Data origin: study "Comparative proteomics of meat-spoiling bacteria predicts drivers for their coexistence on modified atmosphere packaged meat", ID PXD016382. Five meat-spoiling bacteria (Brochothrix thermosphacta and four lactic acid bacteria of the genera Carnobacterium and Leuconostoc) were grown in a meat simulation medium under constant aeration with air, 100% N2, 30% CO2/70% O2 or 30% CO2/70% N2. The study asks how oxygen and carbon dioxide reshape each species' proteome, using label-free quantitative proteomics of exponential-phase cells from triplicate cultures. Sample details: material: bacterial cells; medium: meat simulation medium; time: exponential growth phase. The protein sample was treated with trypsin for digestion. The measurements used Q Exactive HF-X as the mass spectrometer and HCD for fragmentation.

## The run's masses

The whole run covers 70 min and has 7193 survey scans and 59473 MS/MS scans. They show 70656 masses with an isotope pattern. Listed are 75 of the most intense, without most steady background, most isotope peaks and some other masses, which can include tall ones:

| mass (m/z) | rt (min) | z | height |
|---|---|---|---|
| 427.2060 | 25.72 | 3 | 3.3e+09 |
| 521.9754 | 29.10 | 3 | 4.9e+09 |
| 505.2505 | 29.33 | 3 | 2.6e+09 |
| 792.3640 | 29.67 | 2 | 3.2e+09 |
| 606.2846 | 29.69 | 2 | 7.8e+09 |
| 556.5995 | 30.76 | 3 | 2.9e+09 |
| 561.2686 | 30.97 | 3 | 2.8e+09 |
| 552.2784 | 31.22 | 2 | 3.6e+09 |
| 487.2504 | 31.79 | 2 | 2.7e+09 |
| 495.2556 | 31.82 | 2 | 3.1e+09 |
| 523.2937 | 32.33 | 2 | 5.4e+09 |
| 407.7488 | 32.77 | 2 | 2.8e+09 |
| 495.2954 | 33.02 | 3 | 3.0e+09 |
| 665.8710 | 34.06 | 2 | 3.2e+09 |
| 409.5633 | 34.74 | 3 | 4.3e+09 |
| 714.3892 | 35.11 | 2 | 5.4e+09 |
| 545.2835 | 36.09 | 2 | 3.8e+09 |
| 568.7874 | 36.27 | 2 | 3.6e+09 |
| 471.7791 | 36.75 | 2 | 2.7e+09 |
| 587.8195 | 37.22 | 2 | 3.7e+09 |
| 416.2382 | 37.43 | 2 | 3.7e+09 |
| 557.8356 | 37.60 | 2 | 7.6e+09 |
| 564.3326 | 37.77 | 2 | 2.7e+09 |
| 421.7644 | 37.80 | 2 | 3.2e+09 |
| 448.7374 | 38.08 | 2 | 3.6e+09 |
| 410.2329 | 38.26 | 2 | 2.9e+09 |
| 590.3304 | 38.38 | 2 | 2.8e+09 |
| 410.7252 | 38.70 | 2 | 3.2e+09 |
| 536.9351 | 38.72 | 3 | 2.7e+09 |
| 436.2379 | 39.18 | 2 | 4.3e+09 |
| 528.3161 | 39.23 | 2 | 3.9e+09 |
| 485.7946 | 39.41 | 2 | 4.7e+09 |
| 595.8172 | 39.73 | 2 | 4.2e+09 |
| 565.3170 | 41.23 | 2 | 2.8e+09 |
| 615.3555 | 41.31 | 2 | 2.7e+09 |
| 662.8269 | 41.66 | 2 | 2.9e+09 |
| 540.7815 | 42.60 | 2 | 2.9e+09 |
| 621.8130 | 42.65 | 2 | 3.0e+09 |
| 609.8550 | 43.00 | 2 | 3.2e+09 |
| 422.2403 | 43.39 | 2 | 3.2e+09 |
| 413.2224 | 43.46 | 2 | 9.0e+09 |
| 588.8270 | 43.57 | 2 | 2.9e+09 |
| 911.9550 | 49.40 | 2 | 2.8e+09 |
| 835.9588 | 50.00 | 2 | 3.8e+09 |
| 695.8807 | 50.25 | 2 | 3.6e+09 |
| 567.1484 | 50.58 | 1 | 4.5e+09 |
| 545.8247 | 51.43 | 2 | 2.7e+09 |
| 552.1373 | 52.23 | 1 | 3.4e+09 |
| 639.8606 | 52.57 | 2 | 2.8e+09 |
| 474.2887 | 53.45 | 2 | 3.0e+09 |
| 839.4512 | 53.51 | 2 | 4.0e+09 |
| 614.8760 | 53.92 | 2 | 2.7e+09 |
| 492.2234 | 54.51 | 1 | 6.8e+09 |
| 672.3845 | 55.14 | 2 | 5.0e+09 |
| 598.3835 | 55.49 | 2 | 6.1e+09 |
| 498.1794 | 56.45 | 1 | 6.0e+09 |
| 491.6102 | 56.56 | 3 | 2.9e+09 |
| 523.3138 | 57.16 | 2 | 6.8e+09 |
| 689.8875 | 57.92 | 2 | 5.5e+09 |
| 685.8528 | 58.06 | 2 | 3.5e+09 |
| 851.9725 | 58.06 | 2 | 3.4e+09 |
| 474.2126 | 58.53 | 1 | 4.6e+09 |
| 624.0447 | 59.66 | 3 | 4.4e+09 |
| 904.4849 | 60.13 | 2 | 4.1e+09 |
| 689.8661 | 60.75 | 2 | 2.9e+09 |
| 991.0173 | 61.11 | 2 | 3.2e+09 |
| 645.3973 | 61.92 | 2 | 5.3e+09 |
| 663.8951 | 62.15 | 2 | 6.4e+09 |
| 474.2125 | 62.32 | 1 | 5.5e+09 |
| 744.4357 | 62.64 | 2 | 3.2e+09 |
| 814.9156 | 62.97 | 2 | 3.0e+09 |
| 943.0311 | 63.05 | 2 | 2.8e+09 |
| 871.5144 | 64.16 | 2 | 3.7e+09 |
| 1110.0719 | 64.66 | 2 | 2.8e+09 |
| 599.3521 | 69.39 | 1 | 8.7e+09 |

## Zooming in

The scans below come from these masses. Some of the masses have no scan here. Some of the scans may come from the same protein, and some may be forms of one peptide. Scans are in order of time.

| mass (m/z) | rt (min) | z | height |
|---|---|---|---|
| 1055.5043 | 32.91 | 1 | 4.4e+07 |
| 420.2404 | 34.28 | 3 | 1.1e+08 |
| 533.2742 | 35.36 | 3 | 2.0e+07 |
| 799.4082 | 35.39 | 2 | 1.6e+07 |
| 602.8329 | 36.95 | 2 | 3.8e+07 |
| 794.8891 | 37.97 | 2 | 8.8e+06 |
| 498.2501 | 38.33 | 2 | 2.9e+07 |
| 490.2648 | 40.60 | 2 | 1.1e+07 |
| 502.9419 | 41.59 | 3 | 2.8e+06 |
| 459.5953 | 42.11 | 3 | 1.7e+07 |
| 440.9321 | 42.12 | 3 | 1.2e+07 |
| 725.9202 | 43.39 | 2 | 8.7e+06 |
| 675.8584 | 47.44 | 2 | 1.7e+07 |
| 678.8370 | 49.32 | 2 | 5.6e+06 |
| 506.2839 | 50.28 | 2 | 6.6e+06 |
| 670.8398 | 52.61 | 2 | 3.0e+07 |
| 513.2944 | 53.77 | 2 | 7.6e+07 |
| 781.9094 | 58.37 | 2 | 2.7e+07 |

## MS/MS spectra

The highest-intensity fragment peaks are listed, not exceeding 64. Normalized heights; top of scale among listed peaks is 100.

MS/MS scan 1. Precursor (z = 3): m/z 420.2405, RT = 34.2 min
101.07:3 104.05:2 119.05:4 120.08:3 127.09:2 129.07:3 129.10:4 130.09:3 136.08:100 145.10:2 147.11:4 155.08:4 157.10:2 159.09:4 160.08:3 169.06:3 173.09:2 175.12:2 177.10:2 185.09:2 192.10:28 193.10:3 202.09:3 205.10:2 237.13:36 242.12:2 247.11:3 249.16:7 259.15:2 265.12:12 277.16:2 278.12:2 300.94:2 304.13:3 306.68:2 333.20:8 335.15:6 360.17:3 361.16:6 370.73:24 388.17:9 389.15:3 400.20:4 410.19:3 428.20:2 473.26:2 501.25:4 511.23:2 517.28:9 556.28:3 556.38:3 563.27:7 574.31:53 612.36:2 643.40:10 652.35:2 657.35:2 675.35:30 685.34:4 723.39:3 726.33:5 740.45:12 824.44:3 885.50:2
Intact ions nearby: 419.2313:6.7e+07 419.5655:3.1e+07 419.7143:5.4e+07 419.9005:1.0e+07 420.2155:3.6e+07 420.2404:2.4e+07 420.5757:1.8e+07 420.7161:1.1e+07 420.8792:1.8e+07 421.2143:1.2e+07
Candidates, best first:
#1 QGGYIPSVRPGK: 0.60
Protein: Protein translocase subunit SecY (secY, A0A2R7ZTZ3), if the peptide is right
Labelled peaks: a1 (101.07); y1-NH3 (130.09); Imm-Y (136.08); y1 (147.11); b2-NH3 (169.06); y7²⁺ (370.73); b4-H2O (388.17); b4-NH3 (389.15); b5-H2O (501.25); b7-H2O (685.34); y7 (740.45)

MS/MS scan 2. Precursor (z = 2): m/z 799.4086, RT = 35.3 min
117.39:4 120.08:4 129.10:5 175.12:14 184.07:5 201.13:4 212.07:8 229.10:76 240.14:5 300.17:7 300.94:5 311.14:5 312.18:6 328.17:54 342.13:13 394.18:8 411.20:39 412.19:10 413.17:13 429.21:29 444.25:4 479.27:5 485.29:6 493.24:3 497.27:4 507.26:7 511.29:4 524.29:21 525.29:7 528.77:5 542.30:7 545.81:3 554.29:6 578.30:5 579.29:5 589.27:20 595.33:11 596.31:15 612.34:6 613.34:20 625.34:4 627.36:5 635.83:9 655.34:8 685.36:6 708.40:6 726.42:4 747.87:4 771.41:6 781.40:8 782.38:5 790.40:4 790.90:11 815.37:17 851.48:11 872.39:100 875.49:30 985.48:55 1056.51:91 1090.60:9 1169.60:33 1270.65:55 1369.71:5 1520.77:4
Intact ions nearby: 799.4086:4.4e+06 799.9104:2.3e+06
Candidates, best first:
#1 NNVTIAIGC[Carbamidomethyl]TGGQHR: 0.99
Protein: RNase adapter RapZ (CKN69_00485, A0A5F0MY82)
Labelled peaks: y1 (175.12); internal VT (201.13); b2-NH3 (212.07); b2 (229.10); a3 (300.17); b3-NH3 (311.14); y2 (312.18); b3 (328.17); b4-H2O (411.20); b4-NH3 (412.19); b4 (429.21); y9²⁺ (493.24); y4 (497.27); b5-H2O (524.29); b5 (542.30); y5 (554.29); b6-H2O (595.33); b6-NH3 (596.31); b6 (613.34); y12²⁺ (635.83); y6 (655.34); y13²⁺ (685.36); b7 (726.42); parent-H2O²⁺ (790.40); parent-NH3²⁺ (790.90); y7 (815.37); y8 (872.39); y9 (985.48); y10 (1056.51); y11 (1169.60); y12 (1270.65); y13 (1369.71)

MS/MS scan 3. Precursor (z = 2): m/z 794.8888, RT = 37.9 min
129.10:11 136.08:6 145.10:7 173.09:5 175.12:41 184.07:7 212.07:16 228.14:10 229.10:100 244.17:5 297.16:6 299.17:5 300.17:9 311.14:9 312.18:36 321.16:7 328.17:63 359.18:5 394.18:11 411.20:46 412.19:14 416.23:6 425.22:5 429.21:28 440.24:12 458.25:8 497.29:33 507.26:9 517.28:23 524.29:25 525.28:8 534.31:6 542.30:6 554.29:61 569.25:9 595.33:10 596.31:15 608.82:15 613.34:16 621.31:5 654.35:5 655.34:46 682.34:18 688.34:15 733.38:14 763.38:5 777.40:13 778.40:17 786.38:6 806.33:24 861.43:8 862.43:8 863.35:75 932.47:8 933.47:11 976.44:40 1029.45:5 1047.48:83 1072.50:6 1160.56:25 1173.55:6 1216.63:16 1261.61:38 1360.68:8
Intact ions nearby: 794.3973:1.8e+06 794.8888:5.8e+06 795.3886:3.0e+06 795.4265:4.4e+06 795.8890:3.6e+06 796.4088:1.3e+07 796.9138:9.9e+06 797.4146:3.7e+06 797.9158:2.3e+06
Relative to scan 2, this peptide measures about 9.04 Da lighter. The peaks in common include scan 2's b3, b4, b5, b6, y1, y2, y5 and y6. Moved by the same mass: that scan's y7 to 806.33, y8 to 863.35, y9 to 976.44, y10 to 1047.48, y11 to 1160.56.
Candidates, best first:
#1 NNVTIAIGC[Trioxidation]TGGQHR: 0.90
Protein: RNase adapter RapZ (CKN69_00485, A0A5F0MY82)
Labelled peaks: y1 (175.12); b2-NH3 (212.07); b2 (229.10); a3 (300.17); b3-NH3 (311.14); y2 (312.18); b3 (328.17); b4-H2O (411.20); b4-NH3 (412.19); b4 (429.21); y3 (440.24); b5-H2O (524.29); b5 (542.30); y5 (554.29); b6-H2O (595.33); b6-NH3 (596.31); b6 (613.34); y6 (655.34); parent-NH3²⁺ (786.38); y7 (806.33); y8 (863.35); y9 (976.44); y10 (1047.48); y11 (1160.56); y12 (1261.61); y13 (1360.68)

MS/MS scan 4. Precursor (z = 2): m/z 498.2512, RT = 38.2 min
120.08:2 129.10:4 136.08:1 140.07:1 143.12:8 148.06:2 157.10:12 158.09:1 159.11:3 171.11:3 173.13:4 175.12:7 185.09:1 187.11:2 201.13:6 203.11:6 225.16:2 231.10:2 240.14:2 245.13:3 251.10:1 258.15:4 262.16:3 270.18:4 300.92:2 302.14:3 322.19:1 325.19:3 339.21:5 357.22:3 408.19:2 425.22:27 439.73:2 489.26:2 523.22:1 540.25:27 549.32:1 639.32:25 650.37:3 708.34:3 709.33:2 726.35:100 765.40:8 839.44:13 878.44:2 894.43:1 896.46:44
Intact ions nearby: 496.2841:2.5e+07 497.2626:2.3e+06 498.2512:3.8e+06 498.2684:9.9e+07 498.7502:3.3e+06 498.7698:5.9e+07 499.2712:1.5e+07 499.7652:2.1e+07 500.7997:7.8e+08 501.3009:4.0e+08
Candidates, best first:
#1 TEDTNLFR: 0.90
Protein: RNase adapter RapZ (CKN69_00485, A0A5F0MY82)
Labelled peaks: Imm-F (120.08); y1-NH3 (158.09); y1 (175.12); a2 (203.11); b2 (231.10); y2 (322.19); y4 (549.32); y5 (650.37); y6 (765.40)
Another precursor seems to contribute: VGISVDYSR [z=2] - b2 (157.10); y2 (262.16); b3 (270.18); b4 (357.22); y3 (425.22); y4 (540.25); y5 (639.32); y6 (726.35); y7 (839.44); y8 (896.46)

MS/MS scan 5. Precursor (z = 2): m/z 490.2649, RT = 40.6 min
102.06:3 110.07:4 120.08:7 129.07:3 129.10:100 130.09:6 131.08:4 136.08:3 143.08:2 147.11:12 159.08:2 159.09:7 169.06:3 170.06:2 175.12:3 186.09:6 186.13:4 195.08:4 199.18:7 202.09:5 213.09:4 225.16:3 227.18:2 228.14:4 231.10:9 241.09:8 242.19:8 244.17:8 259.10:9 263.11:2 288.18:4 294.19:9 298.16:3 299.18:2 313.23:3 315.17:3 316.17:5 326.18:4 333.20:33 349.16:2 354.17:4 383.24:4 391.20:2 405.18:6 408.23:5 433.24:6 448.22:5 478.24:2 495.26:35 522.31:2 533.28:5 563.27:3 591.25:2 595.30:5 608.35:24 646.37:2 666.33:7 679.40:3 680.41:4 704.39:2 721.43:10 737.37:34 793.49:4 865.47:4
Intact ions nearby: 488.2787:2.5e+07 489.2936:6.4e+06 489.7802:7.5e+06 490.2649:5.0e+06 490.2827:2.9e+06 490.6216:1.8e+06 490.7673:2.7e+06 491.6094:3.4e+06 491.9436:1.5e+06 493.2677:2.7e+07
Candidates, best first:
#1 EEIISNFK: 0.99
Protein: RNase adapter RapZ (CKN69_00485, A0A5F0MY82)
Labelled peaks: a1 (102.06); Imm-F (120.08); y1-H2O (129.10); y1-NH3 (130.09); y1 (147.11); a2 (231.10); b2-H2O (241.09); b2 (259.10); y2 (294.19); internal ISN (315.17); internal SNF (349.16); b3-H2O (354.17); y3-NH3 (391.20); y3 (408.23); y4-NH3 (478.24); y4 (495.26); y5 (608.35); y6 (721.43)

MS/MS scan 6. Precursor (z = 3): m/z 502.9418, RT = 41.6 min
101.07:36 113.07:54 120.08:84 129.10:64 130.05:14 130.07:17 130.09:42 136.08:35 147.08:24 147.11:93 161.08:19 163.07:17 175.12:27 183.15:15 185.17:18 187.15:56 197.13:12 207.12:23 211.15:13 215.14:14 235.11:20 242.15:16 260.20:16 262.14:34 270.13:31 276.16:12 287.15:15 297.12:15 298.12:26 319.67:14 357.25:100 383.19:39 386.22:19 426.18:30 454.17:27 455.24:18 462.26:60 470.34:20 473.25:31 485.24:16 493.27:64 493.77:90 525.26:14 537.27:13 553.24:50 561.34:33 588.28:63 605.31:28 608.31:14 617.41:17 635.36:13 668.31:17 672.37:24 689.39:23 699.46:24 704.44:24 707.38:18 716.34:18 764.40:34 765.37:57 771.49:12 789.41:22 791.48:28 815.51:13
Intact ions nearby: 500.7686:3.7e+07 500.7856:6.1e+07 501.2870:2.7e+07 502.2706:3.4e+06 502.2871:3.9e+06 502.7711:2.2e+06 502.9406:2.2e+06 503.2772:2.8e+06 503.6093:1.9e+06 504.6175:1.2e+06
Candidates, best first:
#1 RATGSDQSSFLPLK: 0.99
Protein: Protein translocase subunit SecY (secY, A0A2R7ZTZ3)
Labelled peaks: Imm-Q (101.07); Imm-F (120.08); y1-H2O (129.10); y1-NH3 (130.09); y1 (147.11); y2 (260.20); y3 (357.25); b4 (386.22); b5-H2O (455.24); y4 (470.34); b5 (473.25); b6 (588.28); y5 (617.41); y6 (704.44); b7 (716.34); y7 (791.48)

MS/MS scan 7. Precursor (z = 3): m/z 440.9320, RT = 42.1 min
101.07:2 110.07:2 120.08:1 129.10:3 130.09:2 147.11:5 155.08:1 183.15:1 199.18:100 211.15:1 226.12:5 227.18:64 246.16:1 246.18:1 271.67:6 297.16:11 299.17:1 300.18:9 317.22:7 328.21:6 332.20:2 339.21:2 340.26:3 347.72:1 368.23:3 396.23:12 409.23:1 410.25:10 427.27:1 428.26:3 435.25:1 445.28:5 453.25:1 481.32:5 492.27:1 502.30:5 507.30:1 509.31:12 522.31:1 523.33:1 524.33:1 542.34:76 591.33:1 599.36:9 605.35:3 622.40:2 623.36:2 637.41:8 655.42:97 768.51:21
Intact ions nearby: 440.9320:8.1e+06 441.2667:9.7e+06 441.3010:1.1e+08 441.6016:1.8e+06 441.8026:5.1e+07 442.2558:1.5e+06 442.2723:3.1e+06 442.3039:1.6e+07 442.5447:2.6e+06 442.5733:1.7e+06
Candidates, best first:
#1 LGTHLTVPGINAK: 0.90
Protein: Protein translocase subunit SecY (secY, A0A2R7ZTZ3)
Labelled peaks: Imm-H (110.07); y1-H2O (129.10); y1-NH3 (130.09); y1 (147.11); y6²⁺ (300.18); y3 (332.20); b4 (409.23); b8²⁺ (410.25); y4-H2O (427.27); y4-NH3 (428.26); y4 (445.28); y5 (502.30); b5 (522.31); y6 (599.36); b6-H2O (605.35); b6 (623.36)
Another precursor seems to contribute: IILPQAVK [z=2] - b2 (227.18); y2 (246.18); y3 (317.22); b3 (340.26); y5 (542.34); y6 (655.42); y7 (768.51)

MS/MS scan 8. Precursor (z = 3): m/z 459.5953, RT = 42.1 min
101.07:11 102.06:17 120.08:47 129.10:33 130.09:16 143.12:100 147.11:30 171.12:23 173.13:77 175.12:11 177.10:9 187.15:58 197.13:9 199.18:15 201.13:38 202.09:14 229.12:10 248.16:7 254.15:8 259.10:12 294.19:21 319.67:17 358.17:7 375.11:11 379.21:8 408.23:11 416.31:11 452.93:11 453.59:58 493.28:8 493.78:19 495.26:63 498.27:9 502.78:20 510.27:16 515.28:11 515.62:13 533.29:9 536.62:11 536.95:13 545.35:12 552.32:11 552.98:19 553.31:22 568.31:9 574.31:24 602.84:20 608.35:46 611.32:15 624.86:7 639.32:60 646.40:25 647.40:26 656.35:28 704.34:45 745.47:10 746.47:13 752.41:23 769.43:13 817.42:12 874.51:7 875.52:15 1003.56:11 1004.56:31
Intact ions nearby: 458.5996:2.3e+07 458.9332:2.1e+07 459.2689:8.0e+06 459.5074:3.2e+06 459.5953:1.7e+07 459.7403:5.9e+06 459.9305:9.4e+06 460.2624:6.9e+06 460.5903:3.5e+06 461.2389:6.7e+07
Relative to scan 5, this peptide measures about 397.25 Da heavier. Recurring here: scan 5's y1, y2, y3, y4 and y5. Shifted by that mass: that scan's b2 to 656.35 (b5 here).
Candidates, best first:
#1 QLREEIISNFK: 0.99
Protein: RNase adapter RapZ (CKN69_00485, A0A5F0MY82)
Labelled peaks: a1 (101.07); Imm-E (102.06); Imm-F (120.08); y1-H2O (129.10); y1-NH3 (130.09); y1 (147.11); y2 (294.19); b5-H2O²⁺ (319.67); y9³⁺ (379.21); y3 (408.23); parent-H2O³⁺ (453.59); y4 (495.26); b4-NH3 (510.27); b9-H2O²⁺ (533.29); y9²⁺ (568.31); y5 (608.35); y10²⁺ (624.86); b5-NH3 (639.32); b5 (656.35); b6-NH3 (752.41); b6 (769.43)
Another precursor seems to contribute: GLTVEEVTELRK [z=3] - b2 (171.12); y4 (545.35); y5 (646.40); y6 (745.47); y7 (874.51); y8 (1003.56)

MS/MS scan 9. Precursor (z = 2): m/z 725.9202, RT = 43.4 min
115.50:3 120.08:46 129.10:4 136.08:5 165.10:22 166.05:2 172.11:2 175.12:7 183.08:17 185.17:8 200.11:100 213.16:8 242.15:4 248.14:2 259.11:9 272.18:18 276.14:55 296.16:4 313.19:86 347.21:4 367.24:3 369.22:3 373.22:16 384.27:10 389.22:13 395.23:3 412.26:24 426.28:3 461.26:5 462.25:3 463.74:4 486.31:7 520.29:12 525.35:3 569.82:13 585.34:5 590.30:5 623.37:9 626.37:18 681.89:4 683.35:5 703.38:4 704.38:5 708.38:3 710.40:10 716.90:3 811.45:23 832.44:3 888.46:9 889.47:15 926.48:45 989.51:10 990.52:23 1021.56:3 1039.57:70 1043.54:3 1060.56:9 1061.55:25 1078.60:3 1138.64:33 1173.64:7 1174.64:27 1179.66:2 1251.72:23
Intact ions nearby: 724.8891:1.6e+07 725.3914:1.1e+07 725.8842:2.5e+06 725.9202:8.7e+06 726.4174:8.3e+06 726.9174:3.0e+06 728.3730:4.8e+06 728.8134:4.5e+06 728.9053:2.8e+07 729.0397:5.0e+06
Candidates, best first:
#1 AQLVIDTSHLTPR: 0.90
Protein: RNase adapter RapZ (CKN69_00485, A0A5F0MY82)
Labelled peaks: a2 (172.11); y1 (175.12); b2-NH3 (183.08); internal LV-CO (185.17); b2 (200.11); internal LV (213.16); internal QL (242.15); y2 (272.18); b3-NH3 (296.16); b3 (313.19); y3 (373.22); a4 (384.27); b4-NH3 (395.23); b4 (412.26); y8²⁺ (463.74); y4 (486.31); y9²⁺ (520.29); b5 (525.35); y10²⁺ (569.82); y5 (623.37); y11²⁺ (626.37); y12-NH3²⁺ (681.89); y6 (710.40); y7 (811.45); y8 (926.48); y9-H2O (1021.56); y9 (1039.57); b10 (1078.60); y10 (1138.64); b11 (1179.66); y11 (1251.72)

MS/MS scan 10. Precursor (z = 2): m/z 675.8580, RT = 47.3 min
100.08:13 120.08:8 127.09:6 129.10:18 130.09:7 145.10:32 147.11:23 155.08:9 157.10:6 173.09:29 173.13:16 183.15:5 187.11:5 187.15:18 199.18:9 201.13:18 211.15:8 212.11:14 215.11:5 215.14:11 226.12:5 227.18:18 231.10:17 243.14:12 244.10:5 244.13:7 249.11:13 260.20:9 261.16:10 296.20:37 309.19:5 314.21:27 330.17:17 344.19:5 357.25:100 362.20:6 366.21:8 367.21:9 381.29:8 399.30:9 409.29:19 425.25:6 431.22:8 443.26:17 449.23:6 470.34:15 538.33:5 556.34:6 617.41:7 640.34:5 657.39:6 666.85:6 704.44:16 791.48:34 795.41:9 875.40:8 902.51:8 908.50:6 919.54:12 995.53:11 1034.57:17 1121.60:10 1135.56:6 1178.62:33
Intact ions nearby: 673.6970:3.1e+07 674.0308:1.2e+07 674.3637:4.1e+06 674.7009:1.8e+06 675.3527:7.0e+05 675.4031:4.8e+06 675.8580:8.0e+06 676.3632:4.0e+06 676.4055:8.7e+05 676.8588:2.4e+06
Compared with scan 6, the neutral mass is about 156.10 Da lighter. Shared peaks include that scan's y1, y2, y3, y4, y5, y6 and y7.
Candidates, best first:
#1 ATGSDQSSFLPLK: 0.99
Protein: Protein translocase subunit SecY (secY, A0A2R7ZTZ3)
Labelled peaks: Imm-F (120.08); y1-H2O (129.10); y1-NH3 (130.09); a2 (145.10); y1 (147.11); b2-H2O (155.08); b2 (173.09); internal LP-CO (183.15); internal LP (211.15); b3-H2O (212.11); internal DQ (244.10); y2 (260.20); y3 (357.25); y4 (470.34); y5 (617.41); y12²⁺ (640.34); parent-H2O²⁺ (666.85); y6 (704.44); y7 (791.48); y8-NH3 (902.51); y8 (919.54); y9 (1034.57); y10 (1121.60); y11 (1178.62)
Another precursor seems to contribute: GVSLSLNSGYNIK [z=2] - b2 (157.10); b3 (244.13); y7 (795.41); y8 (908.50); y9 (995.53)

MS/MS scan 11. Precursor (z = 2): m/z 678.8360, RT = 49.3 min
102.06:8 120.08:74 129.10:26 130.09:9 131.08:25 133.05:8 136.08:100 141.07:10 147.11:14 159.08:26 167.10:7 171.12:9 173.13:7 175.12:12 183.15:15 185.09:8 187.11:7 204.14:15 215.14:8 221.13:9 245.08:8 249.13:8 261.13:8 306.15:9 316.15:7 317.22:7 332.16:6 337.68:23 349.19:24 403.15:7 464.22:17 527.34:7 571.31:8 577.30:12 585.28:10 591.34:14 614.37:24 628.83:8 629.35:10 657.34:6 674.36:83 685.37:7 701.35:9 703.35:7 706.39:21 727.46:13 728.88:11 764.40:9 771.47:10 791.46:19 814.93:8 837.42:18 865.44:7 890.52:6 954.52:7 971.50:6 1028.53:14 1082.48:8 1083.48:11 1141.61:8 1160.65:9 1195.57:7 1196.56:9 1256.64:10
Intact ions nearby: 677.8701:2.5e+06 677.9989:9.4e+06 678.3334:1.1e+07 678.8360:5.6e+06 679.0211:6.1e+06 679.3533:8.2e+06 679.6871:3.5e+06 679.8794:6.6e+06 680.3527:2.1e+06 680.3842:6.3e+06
Candidates, best first:
#1 GTEDYISGVLM[Oxidation]R: 0.90
Protein: Protein translocase subunit SecY (secY, A0A2R7ZTZ3)
Labelled peaks: Imm-E (102.06); a2 (131.08); Imm-Y (136.08); b2-H2O (141.07); b2 (159.08); y1 (175.12); b4 (403.15); y5-CH4SO (527.34); y5 (591.34); y6-CH4SO (614.37); y7-CH4SO (727.46); y7 (791.46); y8-CH4SO (890.52); y8 (954.52)
Another precursor seems to contribute: KMNPMVYC[Carbamidomethyl]GLYPIDSSR [z=3] - y3 (349.19); y4 (464.22); y5 (577.30); y6 (674.36); b6 (701.35); y7 (837.42)

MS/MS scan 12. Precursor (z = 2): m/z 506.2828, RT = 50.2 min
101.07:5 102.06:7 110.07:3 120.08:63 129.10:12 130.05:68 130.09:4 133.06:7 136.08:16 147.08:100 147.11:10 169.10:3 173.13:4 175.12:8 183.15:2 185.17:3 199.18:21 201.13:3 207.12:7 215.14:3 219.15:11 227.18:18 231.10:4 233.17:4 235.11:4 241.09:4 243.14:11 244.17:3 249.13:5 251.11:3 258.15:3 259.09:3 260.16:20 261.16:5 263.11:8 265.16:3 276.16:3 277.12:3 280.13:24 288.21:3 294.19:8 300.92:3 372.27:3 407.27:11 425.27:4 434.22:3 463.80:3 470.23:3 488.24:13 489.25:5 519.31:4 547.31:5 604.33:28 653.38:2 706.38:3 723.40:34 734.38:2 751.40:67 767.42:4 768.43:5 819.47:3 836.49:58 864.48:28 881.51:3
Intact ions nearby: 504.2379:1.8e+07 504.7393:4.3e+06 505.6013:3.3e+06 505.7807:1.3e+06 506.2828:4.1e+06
Candidates, best first:
#1 RNYLGFIQ at M+1: 0.95
Protein: Protein translocase subunit SecY (secY, A0A2R7ZTZ3)
Labelled peaks: Imm-Q (101.07); Imm-F (120.08); y1-NH3 (130.05); Imm-Y (136.08); y1 (147.08); internal FI-CO (233.17); y2-NH3 (243.14); y2 (260.16); internal FI (261.16); b3 (434.22); a4 (519.31); b4 (547.31); b5 (604.33); a6 (723.40); b6 (751.40); a7 (836.49); b7 (864.48)

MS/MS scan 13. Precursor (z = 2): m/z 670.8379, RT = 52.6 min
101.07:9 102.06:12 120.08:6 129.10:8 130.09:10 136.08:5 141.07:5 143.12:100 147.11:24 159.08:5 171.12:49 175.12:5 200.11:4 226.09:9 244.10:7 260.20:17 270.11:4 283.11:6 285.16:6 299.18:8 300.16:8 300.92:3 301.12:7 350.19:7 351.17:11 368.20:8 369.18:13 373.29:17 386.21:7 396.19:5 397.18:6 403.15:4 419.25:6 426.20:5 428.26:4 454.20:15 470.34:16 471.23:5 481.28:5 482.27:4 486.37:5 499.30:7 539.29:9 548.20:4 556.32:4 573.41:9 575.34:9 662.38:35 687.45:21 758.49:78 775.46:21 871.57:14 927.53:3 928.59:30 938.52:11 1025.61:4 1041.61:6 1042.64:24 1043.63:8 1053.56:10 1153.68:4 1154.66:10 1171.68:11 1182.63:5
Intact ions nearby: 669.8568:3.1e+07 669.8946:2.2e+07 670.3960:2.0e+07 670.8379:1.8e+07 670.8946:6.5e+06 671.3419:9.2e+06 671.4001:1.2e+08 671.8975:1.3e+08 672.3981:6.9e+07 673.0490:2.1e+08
Compared with scan 11, this peptide measures about 16.00 Da lighter. Recurring here: scan 11's b2, b4 and y1. Shifted by that mass: scan 11's y5 to 575.34, y7 to 775.46, y8 to 938.52.
Candidates, best first:
#1 GTEDYISGVLMR: 0.99
Protein: Protein translocase subunit SecY (secY, A0A2R7ZTZ3)
Labelled peaks: Imm-E (102.06); Imm-Y (136.08); b2-H2O (141.07); b2 (159.08); y1 (175.12); b3-H2O (270.11); b4 (403.15); y3 (419.25); b5-H2O (548.20); y5 (575.34); y6 (662.38); y7 (775.46); y8 (938.52); y9 (1053.56)
Another precursor seems to contribute: GIENGIANSILIK [z=2] - y1 (147.11); b2 (171.12); y2 (260.20); b3 (300.16); y3 (373.29); b5 (471.23); y4 (486.37); y5 (573.41); y6 (687.45); y7 (758.49); y8 (871.57); y9 (928.59); y10 (1042.64); y11 (1171.68)

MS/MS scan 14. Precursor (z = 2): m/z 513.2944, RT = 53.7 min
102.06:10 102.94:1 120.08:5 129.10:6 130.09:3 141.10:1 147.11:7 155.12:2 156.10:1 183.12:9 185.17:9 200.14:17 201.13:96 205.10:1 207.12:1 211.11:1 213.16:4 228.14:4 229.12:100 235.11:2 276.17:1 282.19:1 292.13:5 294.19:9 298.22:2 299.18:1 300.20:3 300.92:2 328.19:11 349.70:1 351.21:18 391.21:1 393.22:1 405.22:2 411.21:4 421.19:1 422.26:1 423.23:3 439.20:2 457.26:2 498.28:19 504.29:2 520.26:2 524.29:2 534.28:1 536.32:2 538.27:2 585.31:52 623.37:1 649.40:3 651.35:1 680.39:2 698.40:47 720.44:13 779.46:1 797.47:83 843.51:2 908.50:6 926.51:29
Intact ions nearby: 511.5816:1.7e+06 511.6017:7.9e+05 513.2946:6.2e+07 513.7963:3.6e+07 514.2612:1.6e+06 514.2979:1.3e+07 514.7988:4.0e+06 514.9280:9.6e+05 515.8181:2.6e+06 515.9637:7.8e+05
Candidates, best first:
#1 VEVISFGFK: 0.99
Protein: RNase adapter RapZ (CKN69_00485, A0A5F0MY82)
Labelled peaks: Imm-E (102.06); Imm-F (120.08); y1-H2O (129.10); y1-NH3 (130.09); y1 (147.11); internal VI-CO (185.17); a2 (201.13); internal FG (205.10); internal SF-CO (207.12); b2-H2O (211.11); internal VI (213.16); b2 (229.12); internal SF (235.11); y2-H2O (276.17); internal SFG (292.13); y2 (294.19); a3 (300.20); b3 (328.19); y6²⁺ (349.70); y3 (351.21); internal ISFG (405.22); internal SFGF (439.20); y4 (498.28); parent-H2O²⁺ (504.29); y5 (585.31); y6-H2O (680.39); y6 (698.40); y7-H2O (779.46); y7 (797.47); y8-H2O (908.50); y8 (926.51)

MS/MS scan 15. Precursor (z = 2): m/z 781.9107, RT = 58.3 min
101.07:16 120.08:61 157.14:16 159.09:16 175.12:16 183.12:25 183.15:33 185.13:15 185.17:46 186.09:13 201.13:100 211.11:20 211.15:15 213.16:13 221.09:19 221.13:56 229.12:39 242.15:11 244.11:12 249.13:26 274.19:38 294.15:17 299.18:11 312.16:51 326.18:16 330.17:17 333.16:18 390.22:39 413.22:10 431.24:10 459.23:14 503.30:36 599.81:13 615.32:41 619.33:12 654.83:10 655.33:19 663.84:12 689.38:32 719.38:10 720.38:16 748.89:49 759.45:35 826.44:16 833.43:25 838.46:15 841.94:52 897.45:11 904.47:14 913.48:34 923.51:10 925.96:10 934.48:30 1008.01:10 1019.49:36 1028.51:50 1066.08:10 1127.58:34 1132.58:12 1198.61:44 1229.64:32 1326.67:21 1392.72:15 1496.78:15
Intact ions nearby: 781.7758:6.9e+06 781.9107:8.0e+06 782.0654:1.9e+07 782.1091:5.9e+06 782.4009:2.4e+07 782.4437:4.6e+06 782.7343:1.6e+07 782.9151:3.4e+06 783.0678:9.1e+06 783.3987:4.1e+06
Candidates, best first:
#1 YGLPIDADVVMDVR: 0.99
Protein: RNase adapter RapZ (CKN69_00485, A0A5F0MY82)
Labelled peaks: y1 (175.12); b2 (221.09); y2 (274.19); b4-H2O (413.22); b4 (431.24); y11²⁺ (615.32); y5 (619.33); y7 (833.43); y8 (904.47); y9 (1019.49); y10 (1132.58); y11 (1229.64)
Another precursor seems to contribute: EVTFGQWGLQAVDSHWITNR [z=3] - b2 (229.12); b3 (330.17); y3 (390.22); y4 (503.30); y5 (689.38); y6 (826.44); y7 (913.48); y8 (1028.51); y9 (1127.58); y10 (1198.61); y11 (1326.67); y13 (1496.78)

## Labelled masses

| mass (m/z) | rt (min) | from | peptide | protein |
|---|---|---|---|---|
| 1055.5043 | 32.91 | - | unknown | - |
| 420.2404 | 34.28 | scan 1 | QGGYIPSVRPGK (uncertain) | secY, if the peptide is right |
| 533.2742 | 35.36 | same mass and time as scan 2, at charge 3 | NNVTIAIGC[Carbamidomethyl]TGGQHR | RNase adapter RapZ (A0A5F0MY82) |
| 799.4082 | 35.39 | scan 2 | NNVTIAIGC[Carbamidomethyl]TGGQHR | RNase adapter RapZ (A0A5F0MY82) |
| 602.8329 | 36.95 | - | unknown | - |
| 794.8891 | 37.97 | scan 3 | NNVTIAIGC[Trioxidation]TGGQHR | RNase adapter RapZ (A0A5F0MY82) |
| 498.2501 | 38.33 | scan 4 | TEDTNLFR | RNase adapter RapZ (A0A5F0MY82) |
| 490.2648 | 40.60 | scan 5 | EEIISNFK | RNase adapter RapZ (A0A5F0MY82) |
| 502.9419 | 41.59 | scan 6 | RATGSDQSSFLPLK | secY |
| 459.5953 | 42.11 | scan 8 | QLREEIISNFK | RNase adapter RapZ (A0A5F0MY82) |
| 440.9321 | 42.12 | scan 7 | LGTHLTVPGINAK | secY |
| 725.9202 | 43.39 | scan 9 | AQLVIDTSHLTPR | RNase adapter RapZ (A0A5F0MY82) |
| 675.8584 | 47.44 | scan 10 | ATGSDQSSFLPLK | secY |
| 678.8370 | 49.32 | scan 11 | GTEDYISGVLM[Oxidation]R | secY |
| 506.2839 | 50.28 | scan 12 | RNYLGFIQ at M+1 | secY |
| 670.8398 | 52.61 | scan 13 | GTEDYISGVLMR | secY |
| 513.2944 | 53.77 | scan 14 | VEVISFGFK | RNase adapter RapZ (A0A5F0MY82) |
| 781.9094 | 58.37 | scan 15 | YGLPIDADVVMDVR | RNase adapter RapZ (A0A5F0MY82) |

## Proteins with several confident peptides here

- Scans 2, 3, 4, 5, 8, 9, 14 and 15: 7 peptides of RNase adapter RapZ (CKN69_00485, A0A5F0MY82). These scans cover residues 136-190 and 245-259 of its 295 residues.
- Scans 6, 7, 10, 11, 12 and 13: 5 peptides of Protein translocase subunit SecY (secY, A0A2R7ZTZ3). These scans cover residues 30-42, 248-261, 355-366 and 423-430 of its 430 residues. Scan 1 may belong here too.